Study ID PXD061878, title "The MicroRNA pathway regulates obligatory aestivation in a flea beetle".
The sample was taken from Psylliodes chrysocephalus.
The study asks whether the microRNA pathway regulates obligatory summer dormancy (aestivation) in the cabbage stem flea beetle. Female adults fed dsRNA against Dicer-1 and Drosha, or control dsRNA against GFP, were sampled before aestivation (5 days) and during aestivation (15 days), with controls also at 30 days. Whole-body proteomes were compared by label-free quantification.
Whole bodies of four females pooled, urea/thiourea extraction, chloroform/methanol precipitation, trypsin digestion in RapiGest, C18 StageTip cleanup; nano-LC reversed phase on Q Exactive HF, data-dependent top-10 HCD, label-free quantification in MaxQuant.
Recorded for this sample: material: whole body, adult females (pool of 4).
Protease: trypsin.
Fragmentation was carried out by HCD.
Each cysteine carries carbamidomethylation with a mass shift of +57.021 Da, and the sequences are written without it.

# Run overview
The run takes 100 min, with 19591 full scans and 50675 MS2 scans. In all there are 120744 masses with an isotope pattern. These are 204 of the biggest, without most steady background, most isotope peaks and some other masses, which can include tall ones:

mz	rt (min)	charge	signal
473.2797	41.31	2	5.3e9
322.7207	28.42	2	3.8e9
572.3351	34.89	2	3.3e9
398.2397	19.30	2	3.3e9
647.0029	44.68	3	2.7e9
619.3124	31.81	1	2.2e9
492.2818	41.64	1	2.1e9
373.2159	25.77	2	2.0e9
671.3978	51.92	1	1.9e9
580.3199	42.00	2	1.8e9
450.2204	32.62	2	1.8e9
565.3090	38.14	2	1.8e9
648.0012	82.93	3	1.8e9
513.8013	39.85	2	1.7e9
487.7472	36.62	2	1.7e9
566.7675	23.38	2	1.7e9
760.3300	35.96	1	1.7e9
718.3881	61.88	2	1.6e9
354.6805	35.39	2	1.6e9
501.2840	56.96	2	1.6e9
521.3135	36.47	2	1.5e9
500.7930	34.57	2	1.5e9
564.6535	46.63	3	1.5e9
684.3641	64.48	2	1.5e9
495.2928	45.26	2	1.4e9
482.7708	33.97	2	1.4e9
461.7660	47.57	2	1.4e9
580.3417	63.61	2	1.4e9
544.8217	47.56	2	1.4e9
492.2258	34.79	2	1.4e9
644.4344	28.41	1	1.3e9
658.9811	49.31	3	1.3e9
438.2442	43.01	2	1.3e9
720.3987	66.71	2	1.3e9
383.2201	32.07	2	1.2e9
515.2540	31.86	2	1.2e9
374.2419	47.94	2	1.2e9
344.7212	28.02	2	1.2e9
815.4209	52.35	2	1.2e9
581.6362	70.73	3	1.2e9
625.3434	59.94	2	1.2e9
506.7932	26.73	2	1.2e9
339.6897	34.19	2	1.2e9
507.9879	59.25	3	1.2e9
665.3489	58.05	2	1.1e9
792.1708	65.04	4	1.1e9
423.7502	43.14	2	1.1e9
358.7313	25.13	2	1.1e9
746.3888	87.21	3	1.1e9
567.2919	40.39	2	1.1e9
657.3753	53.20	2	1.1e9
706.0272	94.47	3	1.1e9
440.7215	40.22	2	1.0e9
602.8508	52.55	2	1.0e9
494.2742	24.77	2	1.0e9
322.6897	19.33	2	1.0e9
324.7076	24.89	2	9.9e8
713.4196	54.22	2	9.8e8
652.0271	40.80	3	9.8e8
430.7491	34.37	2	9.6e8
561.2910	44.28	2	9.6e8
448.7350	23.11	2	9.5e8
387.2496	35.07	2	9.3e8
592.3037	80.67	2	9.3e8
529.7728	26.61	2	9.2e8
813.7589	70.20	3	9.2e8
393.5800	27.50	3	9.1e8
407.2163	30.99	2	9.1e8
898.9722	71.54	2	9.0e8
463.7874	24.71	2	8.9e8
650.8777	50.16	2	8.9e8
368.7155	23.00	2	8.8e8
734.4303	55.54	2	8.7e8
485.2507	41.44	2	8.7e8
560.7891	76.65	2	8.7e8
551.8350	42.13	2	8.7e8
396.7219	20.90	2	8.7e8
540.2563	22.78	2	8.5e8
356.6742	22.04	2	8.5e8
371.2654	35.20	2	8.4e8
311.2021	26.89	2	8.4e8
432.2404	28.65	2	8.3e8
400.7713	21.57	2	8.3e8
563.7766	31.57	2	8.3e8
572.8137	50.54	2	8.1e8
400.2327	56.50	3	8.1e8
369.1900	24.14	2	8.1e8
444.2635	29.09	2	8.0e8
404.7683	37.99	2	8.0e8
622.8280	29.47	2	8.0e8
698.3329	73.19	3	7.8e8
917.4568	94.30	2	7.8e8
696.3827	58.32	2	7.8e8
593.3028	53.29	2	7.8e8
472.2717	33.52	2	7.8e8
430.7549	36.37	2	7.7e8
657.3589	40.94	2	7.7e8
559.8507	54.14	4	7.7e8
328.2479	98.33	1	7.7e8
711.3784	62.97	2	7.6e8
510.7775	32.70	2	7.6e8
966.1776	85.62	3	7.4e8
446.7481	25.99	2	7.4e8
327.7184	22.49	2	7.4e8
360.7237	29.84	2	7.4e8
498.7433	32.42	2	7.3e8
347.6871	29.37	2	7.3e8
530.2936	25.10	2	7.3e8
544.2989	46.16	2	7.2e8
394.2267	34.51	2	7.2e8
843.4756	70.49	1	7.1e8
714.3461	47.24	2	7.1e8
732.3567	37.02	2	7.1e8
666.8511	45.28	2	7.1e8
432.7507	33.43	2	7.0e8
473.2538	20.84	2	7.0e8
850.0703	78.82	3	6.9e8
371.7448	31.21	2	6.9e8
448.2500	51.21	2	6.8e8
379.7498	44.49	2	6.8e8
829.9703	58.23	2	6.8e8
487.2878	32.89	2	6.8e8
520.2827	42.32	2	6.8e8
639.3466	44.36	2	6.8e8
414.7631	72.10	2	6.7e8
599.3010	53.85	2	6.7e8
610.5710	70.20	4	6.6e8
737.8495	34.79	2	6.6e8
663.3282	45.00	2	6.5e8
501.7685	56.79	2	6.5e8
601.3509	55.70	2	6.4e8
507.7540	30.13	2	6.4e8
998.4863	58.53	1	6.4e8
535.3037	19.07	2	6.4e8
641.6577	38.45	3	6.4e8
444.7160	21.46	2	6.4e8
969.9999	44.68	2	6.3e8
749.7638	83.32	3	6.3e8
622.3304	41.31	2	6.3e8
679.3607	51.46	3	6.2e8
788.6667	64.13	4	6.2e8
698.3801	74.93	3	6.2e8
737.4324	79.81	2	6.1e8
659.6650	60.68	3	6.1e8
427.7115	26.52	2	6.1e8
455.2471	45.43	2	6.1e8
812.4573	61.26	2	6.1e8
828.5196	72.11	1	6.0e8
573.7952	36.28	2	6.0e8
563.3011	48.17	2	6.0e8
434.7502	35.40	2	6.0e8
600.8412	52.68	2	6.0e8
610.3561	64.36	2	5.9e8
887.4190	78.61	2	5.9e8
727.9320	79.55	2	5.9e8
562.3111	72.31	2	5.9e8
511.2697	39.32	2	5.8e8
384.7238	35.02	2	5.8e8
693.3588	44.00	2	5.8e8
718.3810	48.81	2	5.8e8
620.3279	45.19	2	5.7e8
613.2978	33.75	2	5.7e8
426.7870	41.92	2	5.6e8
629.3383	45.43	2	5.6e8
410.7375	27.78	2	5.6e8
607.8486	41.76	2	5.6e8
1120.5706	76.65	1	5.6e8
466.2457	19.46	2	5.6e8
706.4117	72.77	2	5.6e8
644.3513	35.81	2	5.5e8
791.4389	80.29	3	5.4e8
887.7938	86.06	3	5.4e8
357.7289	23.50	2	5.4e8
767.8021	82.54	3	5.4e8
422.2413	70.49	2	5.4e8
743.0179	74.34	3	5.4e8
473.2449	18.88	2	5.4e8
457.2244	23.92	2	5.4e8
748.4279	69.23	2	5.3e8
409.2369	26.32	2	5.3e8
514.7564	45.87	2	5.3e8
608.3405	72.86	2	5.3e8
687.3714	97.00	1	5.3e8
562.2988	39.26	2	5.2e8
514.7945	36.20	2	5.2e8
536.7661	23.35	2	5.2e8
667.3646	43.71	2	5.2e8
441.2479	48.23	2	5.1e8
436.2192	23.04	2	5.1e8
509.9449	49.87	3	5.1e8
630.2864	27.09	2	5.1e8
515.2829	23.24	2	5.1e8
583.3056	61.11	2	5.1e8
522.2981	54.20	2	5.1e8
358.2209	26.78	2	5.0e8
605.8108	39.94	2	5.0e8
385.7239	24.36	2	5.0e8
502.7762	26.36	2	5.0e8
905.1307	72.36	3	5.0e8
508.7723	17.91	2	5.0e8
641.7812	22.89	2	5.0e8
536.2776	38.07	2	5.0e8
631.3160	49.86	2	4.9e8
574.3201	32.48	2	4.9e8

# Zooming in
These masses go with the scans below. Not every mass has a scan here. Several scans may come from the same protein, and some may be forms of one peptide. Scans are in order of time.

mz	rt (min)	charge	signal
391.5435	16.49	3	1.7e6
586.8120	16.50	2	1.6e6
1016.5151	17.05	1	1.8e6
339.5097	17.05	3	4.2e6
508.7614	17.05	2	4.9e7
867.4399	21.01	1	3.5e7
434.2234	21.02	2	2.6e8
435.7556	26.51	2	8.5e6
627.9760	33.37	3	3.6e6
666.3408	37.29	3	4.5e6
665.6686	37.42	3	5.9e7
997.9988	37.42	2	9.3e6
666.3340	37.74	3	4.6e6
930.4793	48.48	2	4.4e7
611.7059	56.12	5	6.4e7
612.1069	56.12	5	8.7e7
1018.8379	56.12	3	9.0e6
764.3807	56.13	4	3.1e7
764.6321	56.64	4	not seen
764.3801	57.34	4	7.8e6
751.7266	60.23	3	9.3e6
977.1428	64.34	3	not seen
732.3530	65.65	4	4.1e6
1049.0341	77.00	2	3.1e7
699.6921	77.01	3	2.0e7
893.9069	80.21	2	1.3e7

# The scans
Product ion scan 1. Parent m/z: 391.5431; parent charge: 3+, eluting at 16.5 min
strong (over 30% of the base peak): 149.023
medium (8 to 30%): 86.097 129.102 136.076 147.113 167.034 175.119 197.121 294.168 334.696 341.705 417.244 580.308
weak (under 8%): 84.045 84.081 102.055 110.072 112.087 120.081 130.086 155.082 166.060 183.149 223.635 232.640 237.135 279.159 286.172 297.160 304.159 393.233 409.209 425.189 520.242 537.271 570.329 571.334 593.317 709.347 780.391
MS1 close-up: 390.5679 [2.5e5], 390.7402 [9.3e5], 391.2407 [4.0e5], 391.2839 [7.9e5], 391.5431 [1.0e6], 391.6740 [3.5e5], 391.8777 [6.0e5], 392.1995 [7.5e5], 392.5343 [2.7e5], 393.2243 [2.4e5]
Annotated peaks:
175.12 → y1
304.16 → y2
417.24 → y3
580.31 → y4
709.35 → y5
780.39 → y6
294.17 → b2
393.23 → b3
197.12 → b3^2
232.64 → b4^2
593.32 → b5
297.16 → b5^2
223.64 → b4-18^2
84.05 → imm(E-18)
86.10 → imm(L/I)
102.06 → imm(E)
110.07 → imm(H)
112.09 → imm(R-17)
136.08 → imm(Y)
Top candidate: RHVAEYIER
Assignment confidence: very strong

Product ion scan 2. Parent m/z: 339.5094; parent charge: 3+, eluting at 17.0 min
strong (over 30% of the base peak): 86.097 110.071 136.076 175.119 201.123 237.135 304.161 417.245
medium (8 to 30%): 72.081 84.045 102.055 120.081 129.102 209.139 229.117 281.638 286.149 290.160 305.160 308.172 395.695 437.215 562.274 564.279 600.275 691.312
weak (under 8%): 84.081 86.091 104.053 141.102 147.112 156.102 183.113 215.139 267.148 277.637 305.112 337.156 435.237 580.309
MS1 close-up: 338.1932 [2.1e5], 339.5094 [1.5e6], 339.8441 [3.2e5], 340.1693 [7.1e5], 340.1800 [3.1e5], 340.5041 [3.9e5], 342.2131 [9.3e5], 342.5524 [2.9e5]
Compared with scan 1, this peptide measures about 156.10 Da lighter. The peaks in common include that scan's y1, y2, y3 and y4. Moved by the same mass: scan 1's b3 to 237.14 (b2 here), b5 to 437.22 (b4 here).
Annotated peaks:
175.12 → y1
304.16 → y2
417.25 → y3
580.31 → y4
237.14 → b2
308.17 → b3
437.22 → b4
600.28 → b5
286.15 → y2-18
290.16 → b3-18
209.14 → a2
72.08 → imm(V)
84.05 → imm(E-18)
86.10 → imm(L/I)
102.06 → imm(E)
110.07 → imm(H)
136.08 → imm(Y)
Top candidate: HVAEYIER
Assignment confidence: very strong

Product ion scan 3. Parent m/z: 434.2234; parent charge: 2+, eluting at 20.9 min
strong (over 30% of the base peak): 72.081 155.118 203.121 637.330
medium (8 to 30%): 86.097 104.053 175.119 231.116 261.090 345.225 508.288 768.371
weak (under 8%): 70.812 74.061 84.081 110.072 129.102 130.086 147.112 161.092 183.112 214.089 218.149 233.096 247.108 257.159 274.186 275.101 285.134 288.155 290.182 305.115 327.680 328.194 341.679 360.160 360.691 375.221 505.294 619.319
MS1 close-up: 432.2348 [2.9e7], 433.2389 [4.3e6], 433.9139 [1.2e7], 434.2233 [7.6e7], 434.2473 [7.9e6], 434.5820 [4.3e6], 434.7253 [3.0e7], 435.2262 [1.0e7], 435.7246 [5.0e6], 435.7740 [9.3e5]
Annotated peaks:
175.12 → y1
274.19 → y2
345.23 → y3
508.29 → y4
637.33 → y5
768.37 → y6
231.12 → b2
360.16 → b3
257.16 → y2-17
328.19 → y3-17
619.32 → y5-18
203.12 → a2
233.10 → internal-ME-28
261.09 → internal-ME
72.08 → imm(V)
104.05 → imm(M)
Top candidate: VMEYAVR
Assignment confidence: very strong

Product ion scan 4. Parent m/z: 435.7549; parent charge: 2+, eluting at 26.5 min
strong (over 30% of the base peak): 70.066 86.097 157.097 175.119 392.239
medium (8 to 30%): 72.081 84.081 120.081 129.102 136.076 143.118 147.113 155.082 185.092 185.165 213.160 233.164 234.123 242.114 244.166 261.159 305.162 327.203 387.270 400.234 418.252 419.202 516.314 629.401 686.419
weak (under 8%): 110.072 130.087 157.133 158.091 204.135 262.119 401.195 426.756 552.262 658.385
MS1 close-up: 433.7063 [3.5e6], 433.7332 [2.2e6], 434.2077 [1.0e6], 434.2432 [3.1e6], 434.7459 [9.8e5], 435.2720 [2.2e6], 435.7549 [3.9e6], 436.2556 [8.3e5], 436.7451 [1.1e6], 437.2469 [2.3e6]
Annotated peaks:
175.12 → y1
387.27 → y3
516.31 → y4
629.40 → y5
686.42 → y6
392.24 → y7^2
185.09 → b2
242.11 → b3
158.09 → y1-17
157.10 → a2
155.08 → internal-PG
185.17 → internal-VI-28
213.16 → internal-VI
70.07 → imm(P)
72.08 → imm(V)
86.10 → imm(L/I)
Top candidate: SPGIEVIR
Assignment confidence: very strong

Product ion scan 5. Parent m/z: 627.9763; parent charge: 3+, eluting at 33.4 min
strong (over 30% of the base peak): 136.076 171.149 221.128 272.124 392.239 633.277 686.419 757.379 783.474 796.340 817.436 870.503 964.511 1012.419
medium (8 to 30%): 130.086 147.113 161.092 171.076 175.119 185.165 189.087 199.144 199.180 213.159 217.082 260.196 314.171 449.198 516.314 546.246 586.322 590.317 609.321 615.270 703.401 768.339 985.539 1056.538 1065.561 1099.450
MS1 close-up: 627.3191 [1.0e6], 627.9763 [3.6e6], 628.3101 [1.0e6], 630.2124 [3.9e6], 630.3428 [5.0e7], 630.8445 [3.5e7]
Compared with scan 4, this peptide measures about 1011.41 Da heavier. Shared peaks include scan 4's y1, y4, y6 and y7^2.
Annotated peaks:
175.12 → y1
516.31 → y4
686.42 → y6
783.47 → y7
392.24 → y7^2
870.50 → y8
985.54 → y9
546.25 → b6
633.28 → b7
796.34 → b8
449.20 → b9^2
1012.42 → b10
1099.45 → b11
615.27 → b7-18
185.17 → internal-VI-28
189.09 → internal-TD-28
213.16 → internal-VI
217.08 → internal-TD
136.08 → imm(Y)
Top candidate: RGGSMGSYTDSPGIEVIR
Assignment confidence: very strong

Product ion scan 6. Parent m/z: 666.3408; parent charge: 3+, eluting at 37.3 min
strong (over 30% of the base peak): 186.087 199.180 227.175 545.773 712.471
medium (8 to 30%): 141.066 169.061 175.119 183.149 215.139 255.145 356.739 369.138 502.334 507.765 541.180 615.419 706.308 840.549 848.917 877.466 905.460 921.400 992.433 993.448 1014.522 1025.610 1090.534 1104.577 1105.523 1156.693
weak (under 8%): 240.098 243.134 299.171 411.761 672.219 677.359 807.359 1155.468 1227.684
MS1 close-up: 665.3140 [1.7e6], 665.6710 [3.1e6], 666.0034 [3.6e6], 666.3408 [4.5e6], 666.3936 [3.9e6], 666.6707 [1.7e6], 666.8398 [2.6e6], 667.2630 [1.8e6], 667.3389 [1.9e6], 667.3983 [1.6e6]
Annotated peaks:
175.12 → y1
502.33 → y4
615.42 → y5
712.47 → y6
356.74 → y6^2
1025.61 → y9
1227.68 → y11
848.92 → y15^2
905.46 → y16^2
186.09 → b2
299.17 → b3
1155.47 → b11
411.76 → y7-18^2
169.06 → b2-17
199.18 → internal-II-28
215.14 → internal-IT
227.18 → internal-II
Top candidate: ANIGDCHAMGQQPITIIR selected as M+2
Assignment confidence: very strong

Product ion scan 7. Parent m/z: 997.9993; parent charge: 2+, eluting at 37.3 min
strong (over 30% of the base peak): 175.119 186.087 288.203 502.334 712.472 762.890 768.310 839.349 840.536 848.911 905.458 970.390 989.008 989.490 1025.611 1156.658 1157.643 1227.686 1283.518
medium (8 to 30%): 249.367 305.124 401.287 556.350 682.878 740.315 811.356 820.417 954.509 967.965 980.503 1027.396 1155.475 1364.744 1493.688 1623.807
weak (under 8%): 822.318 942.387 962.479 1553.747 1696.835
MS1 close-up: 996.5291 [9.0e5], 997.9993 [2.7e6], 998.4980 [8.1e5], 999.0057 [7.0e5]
Annotated peaks:
175.12 → y1
288.20 → y2
401.29 → y3
502.33 → y4
712.47 → y6
840.54 → y7
1025.61 → y9
1156.66 → y10
1227.69 → y11
1364.74 → y12
682.88 → y12^2
762.89 → y13^2
820.42 → y14^2
1696.84 → y15
848.91 → y15^2
905.46 → y16^2
962.48 → y17^2
186.09 → b2
768.31 → b7
839.35 → b8
970.39 → b9
1027.40 → b10
1155.48 → b11
1283.52 → b12
1493.69 → b14
822.32 → b8-17
740.32 → a7
811.36 → a8
942.39 → a9
989.01 → precursor-18^2
989.49 → precursor-17^2
Top candidate: ANIGDCHAMGQQPITIIR
Assignment confidence: very strong

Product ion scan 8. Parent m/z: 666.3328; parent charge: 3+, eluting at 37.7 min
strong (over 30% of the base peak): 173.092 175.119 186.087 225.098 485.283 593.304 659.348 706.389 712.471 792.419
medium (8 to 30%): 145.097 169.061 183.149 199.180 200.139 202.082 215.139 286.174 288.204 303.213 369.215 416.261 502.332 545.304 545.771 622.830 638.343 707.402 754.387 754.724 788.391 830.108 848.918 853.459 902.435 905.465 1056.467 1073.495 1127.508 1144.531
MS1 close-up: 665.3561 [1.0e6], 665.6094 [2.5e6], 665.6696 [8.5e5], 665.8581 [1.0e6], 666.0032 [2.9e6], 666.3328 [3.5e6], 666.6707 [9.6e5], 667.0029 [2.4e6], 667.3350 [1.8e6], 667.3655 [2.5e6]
Annotated peaks:
175.12 → y1
288.20 → y2
502.33 → y4
712.47 → y6
848.92 → y15^2
905.47 → y16^2
186.09 → b2
754.39 → y13-17^2
169.06 → b2-17
902.44 → b17-17^2
Top candidate: ANIGDCHAMGQQPITIIR selected as M+2
Assignment confidence: strong

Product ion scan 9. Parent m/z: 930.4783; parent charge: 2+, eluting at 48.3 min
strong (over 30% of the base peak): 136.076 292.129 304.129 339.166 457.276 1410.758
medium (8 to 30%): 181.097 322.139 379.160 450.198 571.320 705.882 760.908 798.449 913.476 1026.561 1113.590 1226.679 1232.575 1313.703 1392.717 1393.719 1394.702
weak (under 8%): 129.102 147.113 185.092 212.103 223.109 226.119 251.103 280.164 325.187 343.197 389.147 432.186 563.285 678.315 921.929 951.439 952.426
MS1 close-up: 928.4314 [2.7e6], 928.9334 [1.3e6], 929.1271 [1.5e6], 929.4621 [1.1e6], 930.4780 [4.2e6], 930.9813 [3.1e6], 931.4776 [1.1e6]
Annotated peaks:
147.11 → y1
457.28 → y4
571.32 → y5
798.45 → y7
913.48 → y8
1026.56 → y9
1113.59 → y10
1226.68 → y11
1313.70 → y12
1410.76 → y13
705.88 → y13^2
322.14 → b3
450.20 → b4
129.10 → y1-18
343.20 → y3-17
1393.72 → y13-17
760.91 → y14-18^2
304.13 → b3-18
432.19 → b4-18
185.09 → internal-PS
212.10 → internal-NP
223.11 → internal-SY-28
226.12 → internal-QP
251.10 → internal-SY
292.13 → internal-YQ
325.19 → internal-INP
379.16 → internal-SYQ
136.08 → imm(Y)
Top candidate: ASYQPSLSIDNINPNVK
Assignment confidence: very strong

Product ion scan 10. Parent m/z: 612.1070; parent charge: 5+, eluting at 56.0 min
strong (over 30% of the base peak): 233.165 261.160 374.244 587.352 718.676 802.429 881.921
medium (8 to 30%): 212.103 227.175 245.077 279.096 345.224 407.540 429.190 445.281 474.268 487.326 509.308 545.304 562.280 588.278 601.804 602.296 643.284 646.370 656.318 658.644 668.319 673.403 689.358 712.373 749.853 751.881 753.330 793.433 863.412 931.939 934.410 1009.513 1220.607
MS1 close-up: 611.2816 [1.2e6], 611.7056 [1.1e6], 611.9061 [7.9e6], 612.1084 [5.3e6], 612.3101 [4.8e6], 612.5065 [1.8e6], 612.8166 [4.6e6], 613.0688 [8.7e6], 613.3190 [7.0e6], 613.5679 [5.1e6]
Annotated peaks:
509.31 → y4
646.37 → y5
793.43 → y6
1009.51 → y8
562.28 → y9^2
1220.61 → y10
407.54 → y10^3
668.32 → y11^2
749.85 → y12^2
863.41 → y14^2
931.94 → y15^2
718.68 → y17^3
261.16 → b2
374.24 → b3
487.33 → b4
802.43 → b7
601.80 → y10-18^2
602.30 → y10-17^2
233.17 → a2
212.10 → internal-PN
227.18 → internal-IL
245.08 → internal-DE
279.10 → internal-YD
429.19 → internal-YQH
445.28 → internal-FILA
Top candidate: LFILADEVYQHNIYDPNSEFHSFKK selected as M+2
Assignment confidence: very strong

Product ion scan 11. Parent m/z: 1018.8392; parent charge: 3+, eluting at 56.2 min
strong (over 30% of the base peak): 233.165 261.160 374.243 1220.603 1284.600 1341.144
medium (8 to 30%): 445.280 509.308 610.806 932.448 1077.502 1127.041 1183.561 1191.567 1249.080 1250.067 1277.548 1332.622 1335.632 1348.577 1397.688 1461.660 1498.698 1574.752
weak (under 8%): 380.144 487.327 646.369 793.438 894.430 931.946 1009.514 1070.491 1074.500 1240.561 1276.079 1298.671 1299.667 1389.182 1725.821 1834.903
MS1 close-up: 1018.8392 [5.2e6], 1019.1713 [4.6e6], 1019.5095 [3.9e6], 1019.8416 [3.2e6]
Annotated peaks:
509.31 → y4
646.37 → y5
793.44 → y6
1009.51 → y8
1220.60 → y10
610.81 → y10^2
1335.63 → y11
1498.70 → y12
1725.82 → y14
931.95 → y15^2
1077.50 → y17^2
1127.04 → y18^2
1191.57 → y19^2
1249.08 → y20^2
1284.60 → y21^2
1341.14 → y22^2
894.43 → y22^3
1397.69 → y23^2
261.16 → b2
374.24 → b3
487.33 → b4
1834.90 → b15
1240.56 → y20-17^2
1276.08 → y21-17^2
1332.62 → y22-17^2
1389.18 → y23-17^2
233.17 → a2
445.28 → internal-FILA
932.45 → y15^2 isotope
Top candidate: LFILADEVYQHNIYDPNSEFHSFKK
Assignment confidence: very strong

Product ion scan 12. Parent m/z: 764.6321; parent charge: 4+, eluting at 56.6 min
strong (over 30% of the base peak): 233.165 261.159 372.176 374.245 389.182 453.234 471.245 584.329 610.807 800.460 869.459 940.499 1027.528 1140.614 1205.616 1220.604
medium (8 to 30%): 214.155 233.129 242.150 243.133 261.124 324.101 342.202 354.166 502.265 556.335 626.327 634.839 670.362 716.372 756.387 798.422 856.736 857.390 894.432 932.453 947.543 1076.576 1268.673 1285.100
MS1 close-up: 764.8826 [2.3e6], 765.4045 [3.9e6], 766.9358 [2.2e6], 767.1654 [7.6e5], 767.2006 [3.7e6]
Annotated peaks:
1220.60 → y10
610.81 → y10^2
856.74 → y21^3
894.43 → y22^3
261.16 → b2
374.25 → b3
453.23 → y7-17^2
233.17 → a2
Top candidate: LFILADEVYQHNIYDPNSEFHSFKK selected as M+1
Assignment confidence: weak

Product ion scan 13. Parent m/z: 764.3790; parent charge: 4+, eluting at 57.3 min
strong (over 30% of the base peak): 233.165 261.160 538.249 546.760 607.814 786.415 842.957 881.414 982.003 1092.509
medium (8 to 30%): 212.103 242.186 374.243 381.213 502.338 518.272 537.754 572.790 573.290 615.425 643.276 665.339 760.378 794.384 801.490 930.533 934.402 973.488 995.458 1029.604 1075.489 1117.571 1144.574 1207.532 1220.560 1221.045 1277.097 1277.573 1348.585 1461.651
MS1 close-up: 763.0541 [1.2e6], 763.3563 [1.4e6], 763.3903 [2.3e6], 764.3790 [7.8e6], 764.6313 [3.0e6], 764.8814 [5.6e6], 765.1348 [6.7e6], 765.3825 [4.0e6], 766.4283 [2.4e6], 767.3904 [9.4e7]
Annotated peaks:
381.21 → y3
518.27 → y4
665.34 → y5
794.38 → y6
881.41 → y7
995.46 → y8
1092.51 → y9
546.76 → y9^2
1207.53 → y10
1277.10 → y21^2
242.19 → b2
502.34 → b4
615.43 → b5
801.49 → b7
930.53 → b8
1029.60 → b9
786.42 → b13^2
842.96 → b14^2
982.00 → b16^2
1075.49 → y9-17
537.75 → y9-18^2
538.25 → y9-17^2
973.49 → b16-17^2
212.10 → internal-PN
233.17 → internal-LF-28
261.16 → internal-LF
374.24 → internal-LFI
Top candidate: KLFILADEVYQHNIYDPNSEFHSFK
Assignment confidence: very strong

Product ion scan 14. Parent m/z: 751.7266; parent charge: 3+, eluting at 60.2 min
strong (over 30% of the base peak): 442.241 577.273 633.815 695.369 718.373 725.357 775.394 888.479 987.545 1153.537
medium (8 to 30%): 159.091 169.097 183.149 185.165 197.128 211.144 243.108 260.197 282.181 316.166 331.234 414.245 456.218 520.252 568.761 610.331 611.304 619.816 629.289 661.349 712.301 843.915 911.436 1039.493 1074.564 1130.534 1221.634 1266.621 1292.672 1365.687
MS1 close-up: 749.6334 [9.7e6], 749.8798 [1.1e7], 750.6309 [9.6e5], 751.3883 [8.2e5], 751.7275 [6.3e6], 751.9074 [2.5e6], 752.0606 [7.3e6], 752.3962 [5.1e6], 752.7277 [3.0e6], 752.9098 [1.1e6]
Annotated peaks:
260.20 → y2
331.23 → y3
661.35 → y7
718.37 → y8
775.39 → y9
888.48 → y10
987.55 → y11
442.24 → b4
610.33 → b6
725.36 → b7
911.44 → b8
456.22 → b8^2
1039.49 → b9
520.25 → b9^2
1153.54 → b10
577.27 → b10^2
1266.62 → b11
633.82 → b11^2
1365.69 → b12
568.76 → b10-17^2
414.25 → a4
169.10 → internal-PA
183.15 → internal-IP-28
211.14 → internal-IP
243.11 → internal-QN
282.18 → internal-IPA
712.30 → internal-PADWQN
159.09 → imm(W)
Top candidate: RDGIPADWQNIVIGGGASDAIK
Assignment confidence: very strong

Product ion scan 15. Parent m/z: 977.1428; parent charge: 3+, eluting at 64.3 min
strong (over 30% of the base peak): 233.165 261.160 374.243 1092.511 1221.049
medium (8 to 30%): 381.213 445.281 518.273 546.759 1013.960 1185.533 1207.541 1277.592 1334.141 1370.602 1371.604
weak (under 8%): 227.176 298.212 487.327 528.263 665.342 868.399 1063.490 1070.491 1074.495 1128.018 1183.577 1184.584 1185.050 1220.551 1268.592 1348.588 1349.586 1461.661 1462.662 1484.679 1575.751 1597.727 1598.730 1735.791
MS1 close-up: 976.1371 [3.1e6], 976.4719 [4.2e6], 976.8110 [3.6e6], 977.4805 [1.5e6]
Annotated peaks:
381.21 → y3
518.27 → y4
665.34 → y5
1092.51 → y9
546.76 → y9^2
1207.54 → y10
1370.60 → y11
1598.73 → y13
1735.79 → y14
868.40 → y14^2
1013.96 → y16^2
1063.49 → y17^2
1128.02 → y18^2
1185.53 → y19^2
1221.05 → y20^2
1277.59 → y21^2
1334.14 → y22^2
261.16 → b2
374.24 → b3
487.33 → b4
1074.50 → y9-18
1268.59 → y21-18^2
233.17 → a2
227.18 → internal-IL
298.21 → internal-ILA
445.28 → internal-FILA
1371.60 → y11 isotope
Top candidate: LFILADEVYQHN(deam)IYDPNSEFHSFK selected as M+2
Assignment confidence: moderate
Alternative assignments: LFILADEVYQ(deam)HNIYDPNSEFHSFK selected as M+2 (very weak)

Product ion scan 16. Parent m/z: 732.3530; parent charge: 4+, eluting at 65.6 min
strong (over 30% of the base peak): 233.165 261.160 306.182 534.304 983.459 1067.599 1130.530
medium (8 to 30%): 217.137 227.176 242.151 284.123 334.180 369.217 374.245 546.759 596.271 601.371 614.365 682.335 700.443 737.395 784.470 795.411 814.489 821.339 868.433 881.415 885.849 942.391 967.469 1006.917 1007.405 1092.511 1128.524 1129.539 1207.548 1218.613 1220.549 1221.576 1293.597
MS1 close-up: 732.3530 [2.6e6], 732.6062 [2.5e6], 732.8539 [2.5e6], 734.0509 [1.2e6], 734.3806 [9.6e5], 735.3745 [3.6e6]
Relative to scan 13, the neutral mass is about 128.10 Da lighter. The peaks in common include that scan's y7, y9, y9^2 and y10.
Annotated peaks:
881.42 → y7
1092.51 → y9
546.76 → y9^2
1207.55 → y10
1220.55 → y20^2
261.16 → b2
374.25 → b3
233.17 → a2
Top candidate: LFILADEVYQHNIYDPNSEFHSFK
Assignment confidence: strong

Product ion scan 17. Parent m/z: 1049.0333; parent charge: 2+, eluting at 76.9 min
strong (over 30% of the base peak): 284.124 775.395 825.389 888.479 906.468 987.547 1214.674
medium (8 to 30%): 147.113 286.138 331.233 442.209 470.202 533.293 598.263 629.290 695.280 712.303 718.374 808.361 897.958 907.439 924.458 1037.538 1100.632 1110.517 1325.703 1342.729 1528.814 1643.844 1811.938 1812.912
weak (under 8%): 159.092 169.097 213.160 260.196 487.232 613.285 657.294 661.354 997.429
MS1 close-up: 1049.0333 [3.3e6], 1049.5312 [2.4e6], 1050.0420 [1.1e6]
Relative to scan 14, this peptide measures about 156.11 Da lighter. Recurring here: scan 14's y2, y3, y7, y8, y9, y10 and y11. Shifted by that mass: scan 14's b4 to 286.14 (b3 here), b10 to 997.43 (b9 here), b11 to 1110.52 (b10 here).
Annotated peaks:
147.11 → y1
260.20 → y2
331.23 → y3
533.29 → y5
661.35 → y7
718.37 → y8
775.40 → y9
888.48 → y10
987.55 → y11
1100.63 → y12
1214.67 → y13
1342.73 → y14
1528.81 → y15
1643.84 → y16
1811.94 → y18
906.47 → y18^2
286.14 → b3
997.43 → b9
1110.52 → b10
1325.70 → y14-17
897.96 → y18-17^2
169.10 → internal-PA
213.16 → internal-IV
284.12 → internal-PAD
470.20 → internal-PADW
598.26 → internal-PADWQ
712.30 → internal-PADWQN
159.09 → imm(W)
Top candidate: DGIPADWQNIVIGGGASDAIK
Assignment confidence: very strong

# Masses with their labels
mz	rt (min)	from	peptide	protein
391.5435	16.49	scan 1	RHVAEYIER	alanine transaminase (A0A9P0GGT7)
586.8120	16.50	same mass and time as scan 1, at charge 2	RHVAEYIER	alanine transaminase (A0A9P0GGT7)
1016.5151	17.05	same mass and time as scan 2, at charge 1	HVAEYIER	alanine transaminase (A0A9P0GGT7)
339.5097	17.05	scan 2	HVAEYIER	alanine transaminase (A0A9P0GGT7)
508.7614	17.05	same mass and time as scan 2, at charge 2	HVAEYIER	alanine transaminase (A0A9P0GGT7)
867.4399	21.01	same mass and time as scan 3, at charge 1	VMEYAVR	alanine transaminase (A0A9P0GGT7)
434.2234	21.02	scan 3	VMEYAVR	alanine transaminase (A0A9P0GGT7)
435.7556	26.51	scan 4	SPGIEVIR	alanine transaminase (A0A9P0GGT7)
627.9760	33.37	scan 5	RGGSMGSYTDSPGIEVIR	alanine transaminase (A0A9P0GGT7)
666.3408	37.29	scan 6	ANIGDCHAMGQQPITIIR selected as M+2	alanine transaminase (A0A9P0GGT7)
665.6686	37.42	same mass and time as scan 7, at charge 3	ANIGDCHAMGQQPITIIR	alanine transaminase (A0A9P0GGT7)
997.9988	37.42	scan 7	ANIGDCHAMGQQPITIIR	alanine transaminase (A0A9P0GGT7)
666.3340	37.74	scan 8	ANIGDCHAMGQQPITIIR selected as M+2	alanine transaminase (A0A9P0GGT7)
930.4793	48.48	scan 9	ASYQPSLSIDNINPNVK	alanine transaminase (A0A9P0GGT7)
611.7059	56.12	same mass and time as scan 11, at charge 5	LFILADEVYQHNIYDPNSEFHSFKK	alanine transaminase (A0A9P0GGT7)
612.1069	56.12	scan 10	LFILADEVYQHNIYDPNSEFHSFKK selected as M+2	alanine transaminase (A0A9P0GGT7)
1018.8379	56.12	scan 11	LFILADEVYQHNIYDPNSEFHSFKK	alanine transaminase (A0A9P0GGT7)
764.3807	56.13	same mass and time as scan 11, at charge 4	LFILADEVYQHNIYDPNSEFHSFKK	alanine transaminase (A0A9P0GGT7)
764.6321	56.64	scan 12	LFILADEVYQHNIYDPNSEFHSFKK selected as M+1 (uncertain)	alanine transaminase (A0A9P0GGT7), if the peptide is right
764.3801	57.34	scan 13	KLFILADEVYQHNIYDPNSEFHSFK	alanine transaminase (A0A9P0GGT7)
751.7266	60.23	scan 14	RDGIPADWQNIVIGGGASDAIK	alanine transaminase (A0A9P0GGT7)
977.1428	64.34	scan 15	LFILADEVYQHN(deam)IYDPNSEFHSFK selected as M+2 (uncertain)	alanine transaminase (A0A9P0GGT7)
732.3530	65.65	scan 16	LFILADEVYQHNIYDPNSEFHSFK	alanine transaminase (A0A9P0GGT7)
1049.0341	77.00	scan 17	DGIPADWQNIVIGGGASDAIK	alanine transaminase (A0A9P0GGT7)
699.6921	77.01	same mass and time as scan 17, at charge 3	DGIPADWQNIVIGGGASDAIK	alanine transaminase (A0A9P0GGT7)
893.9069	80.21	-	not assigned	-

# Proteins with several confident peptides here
- Scans 1, 2, 3, 4, 5, 6, 7, 8, 9, 10, 11, 13, 14, 15, 16 and 17: 12 peptides of alanine transaminase (PSYICH_LOCUS15622, A0A9P0GGT7). These scans cover residues 46-69, 97-114, 147-195 and 296-321 of its 525 residues. Scan 12 may belong here too.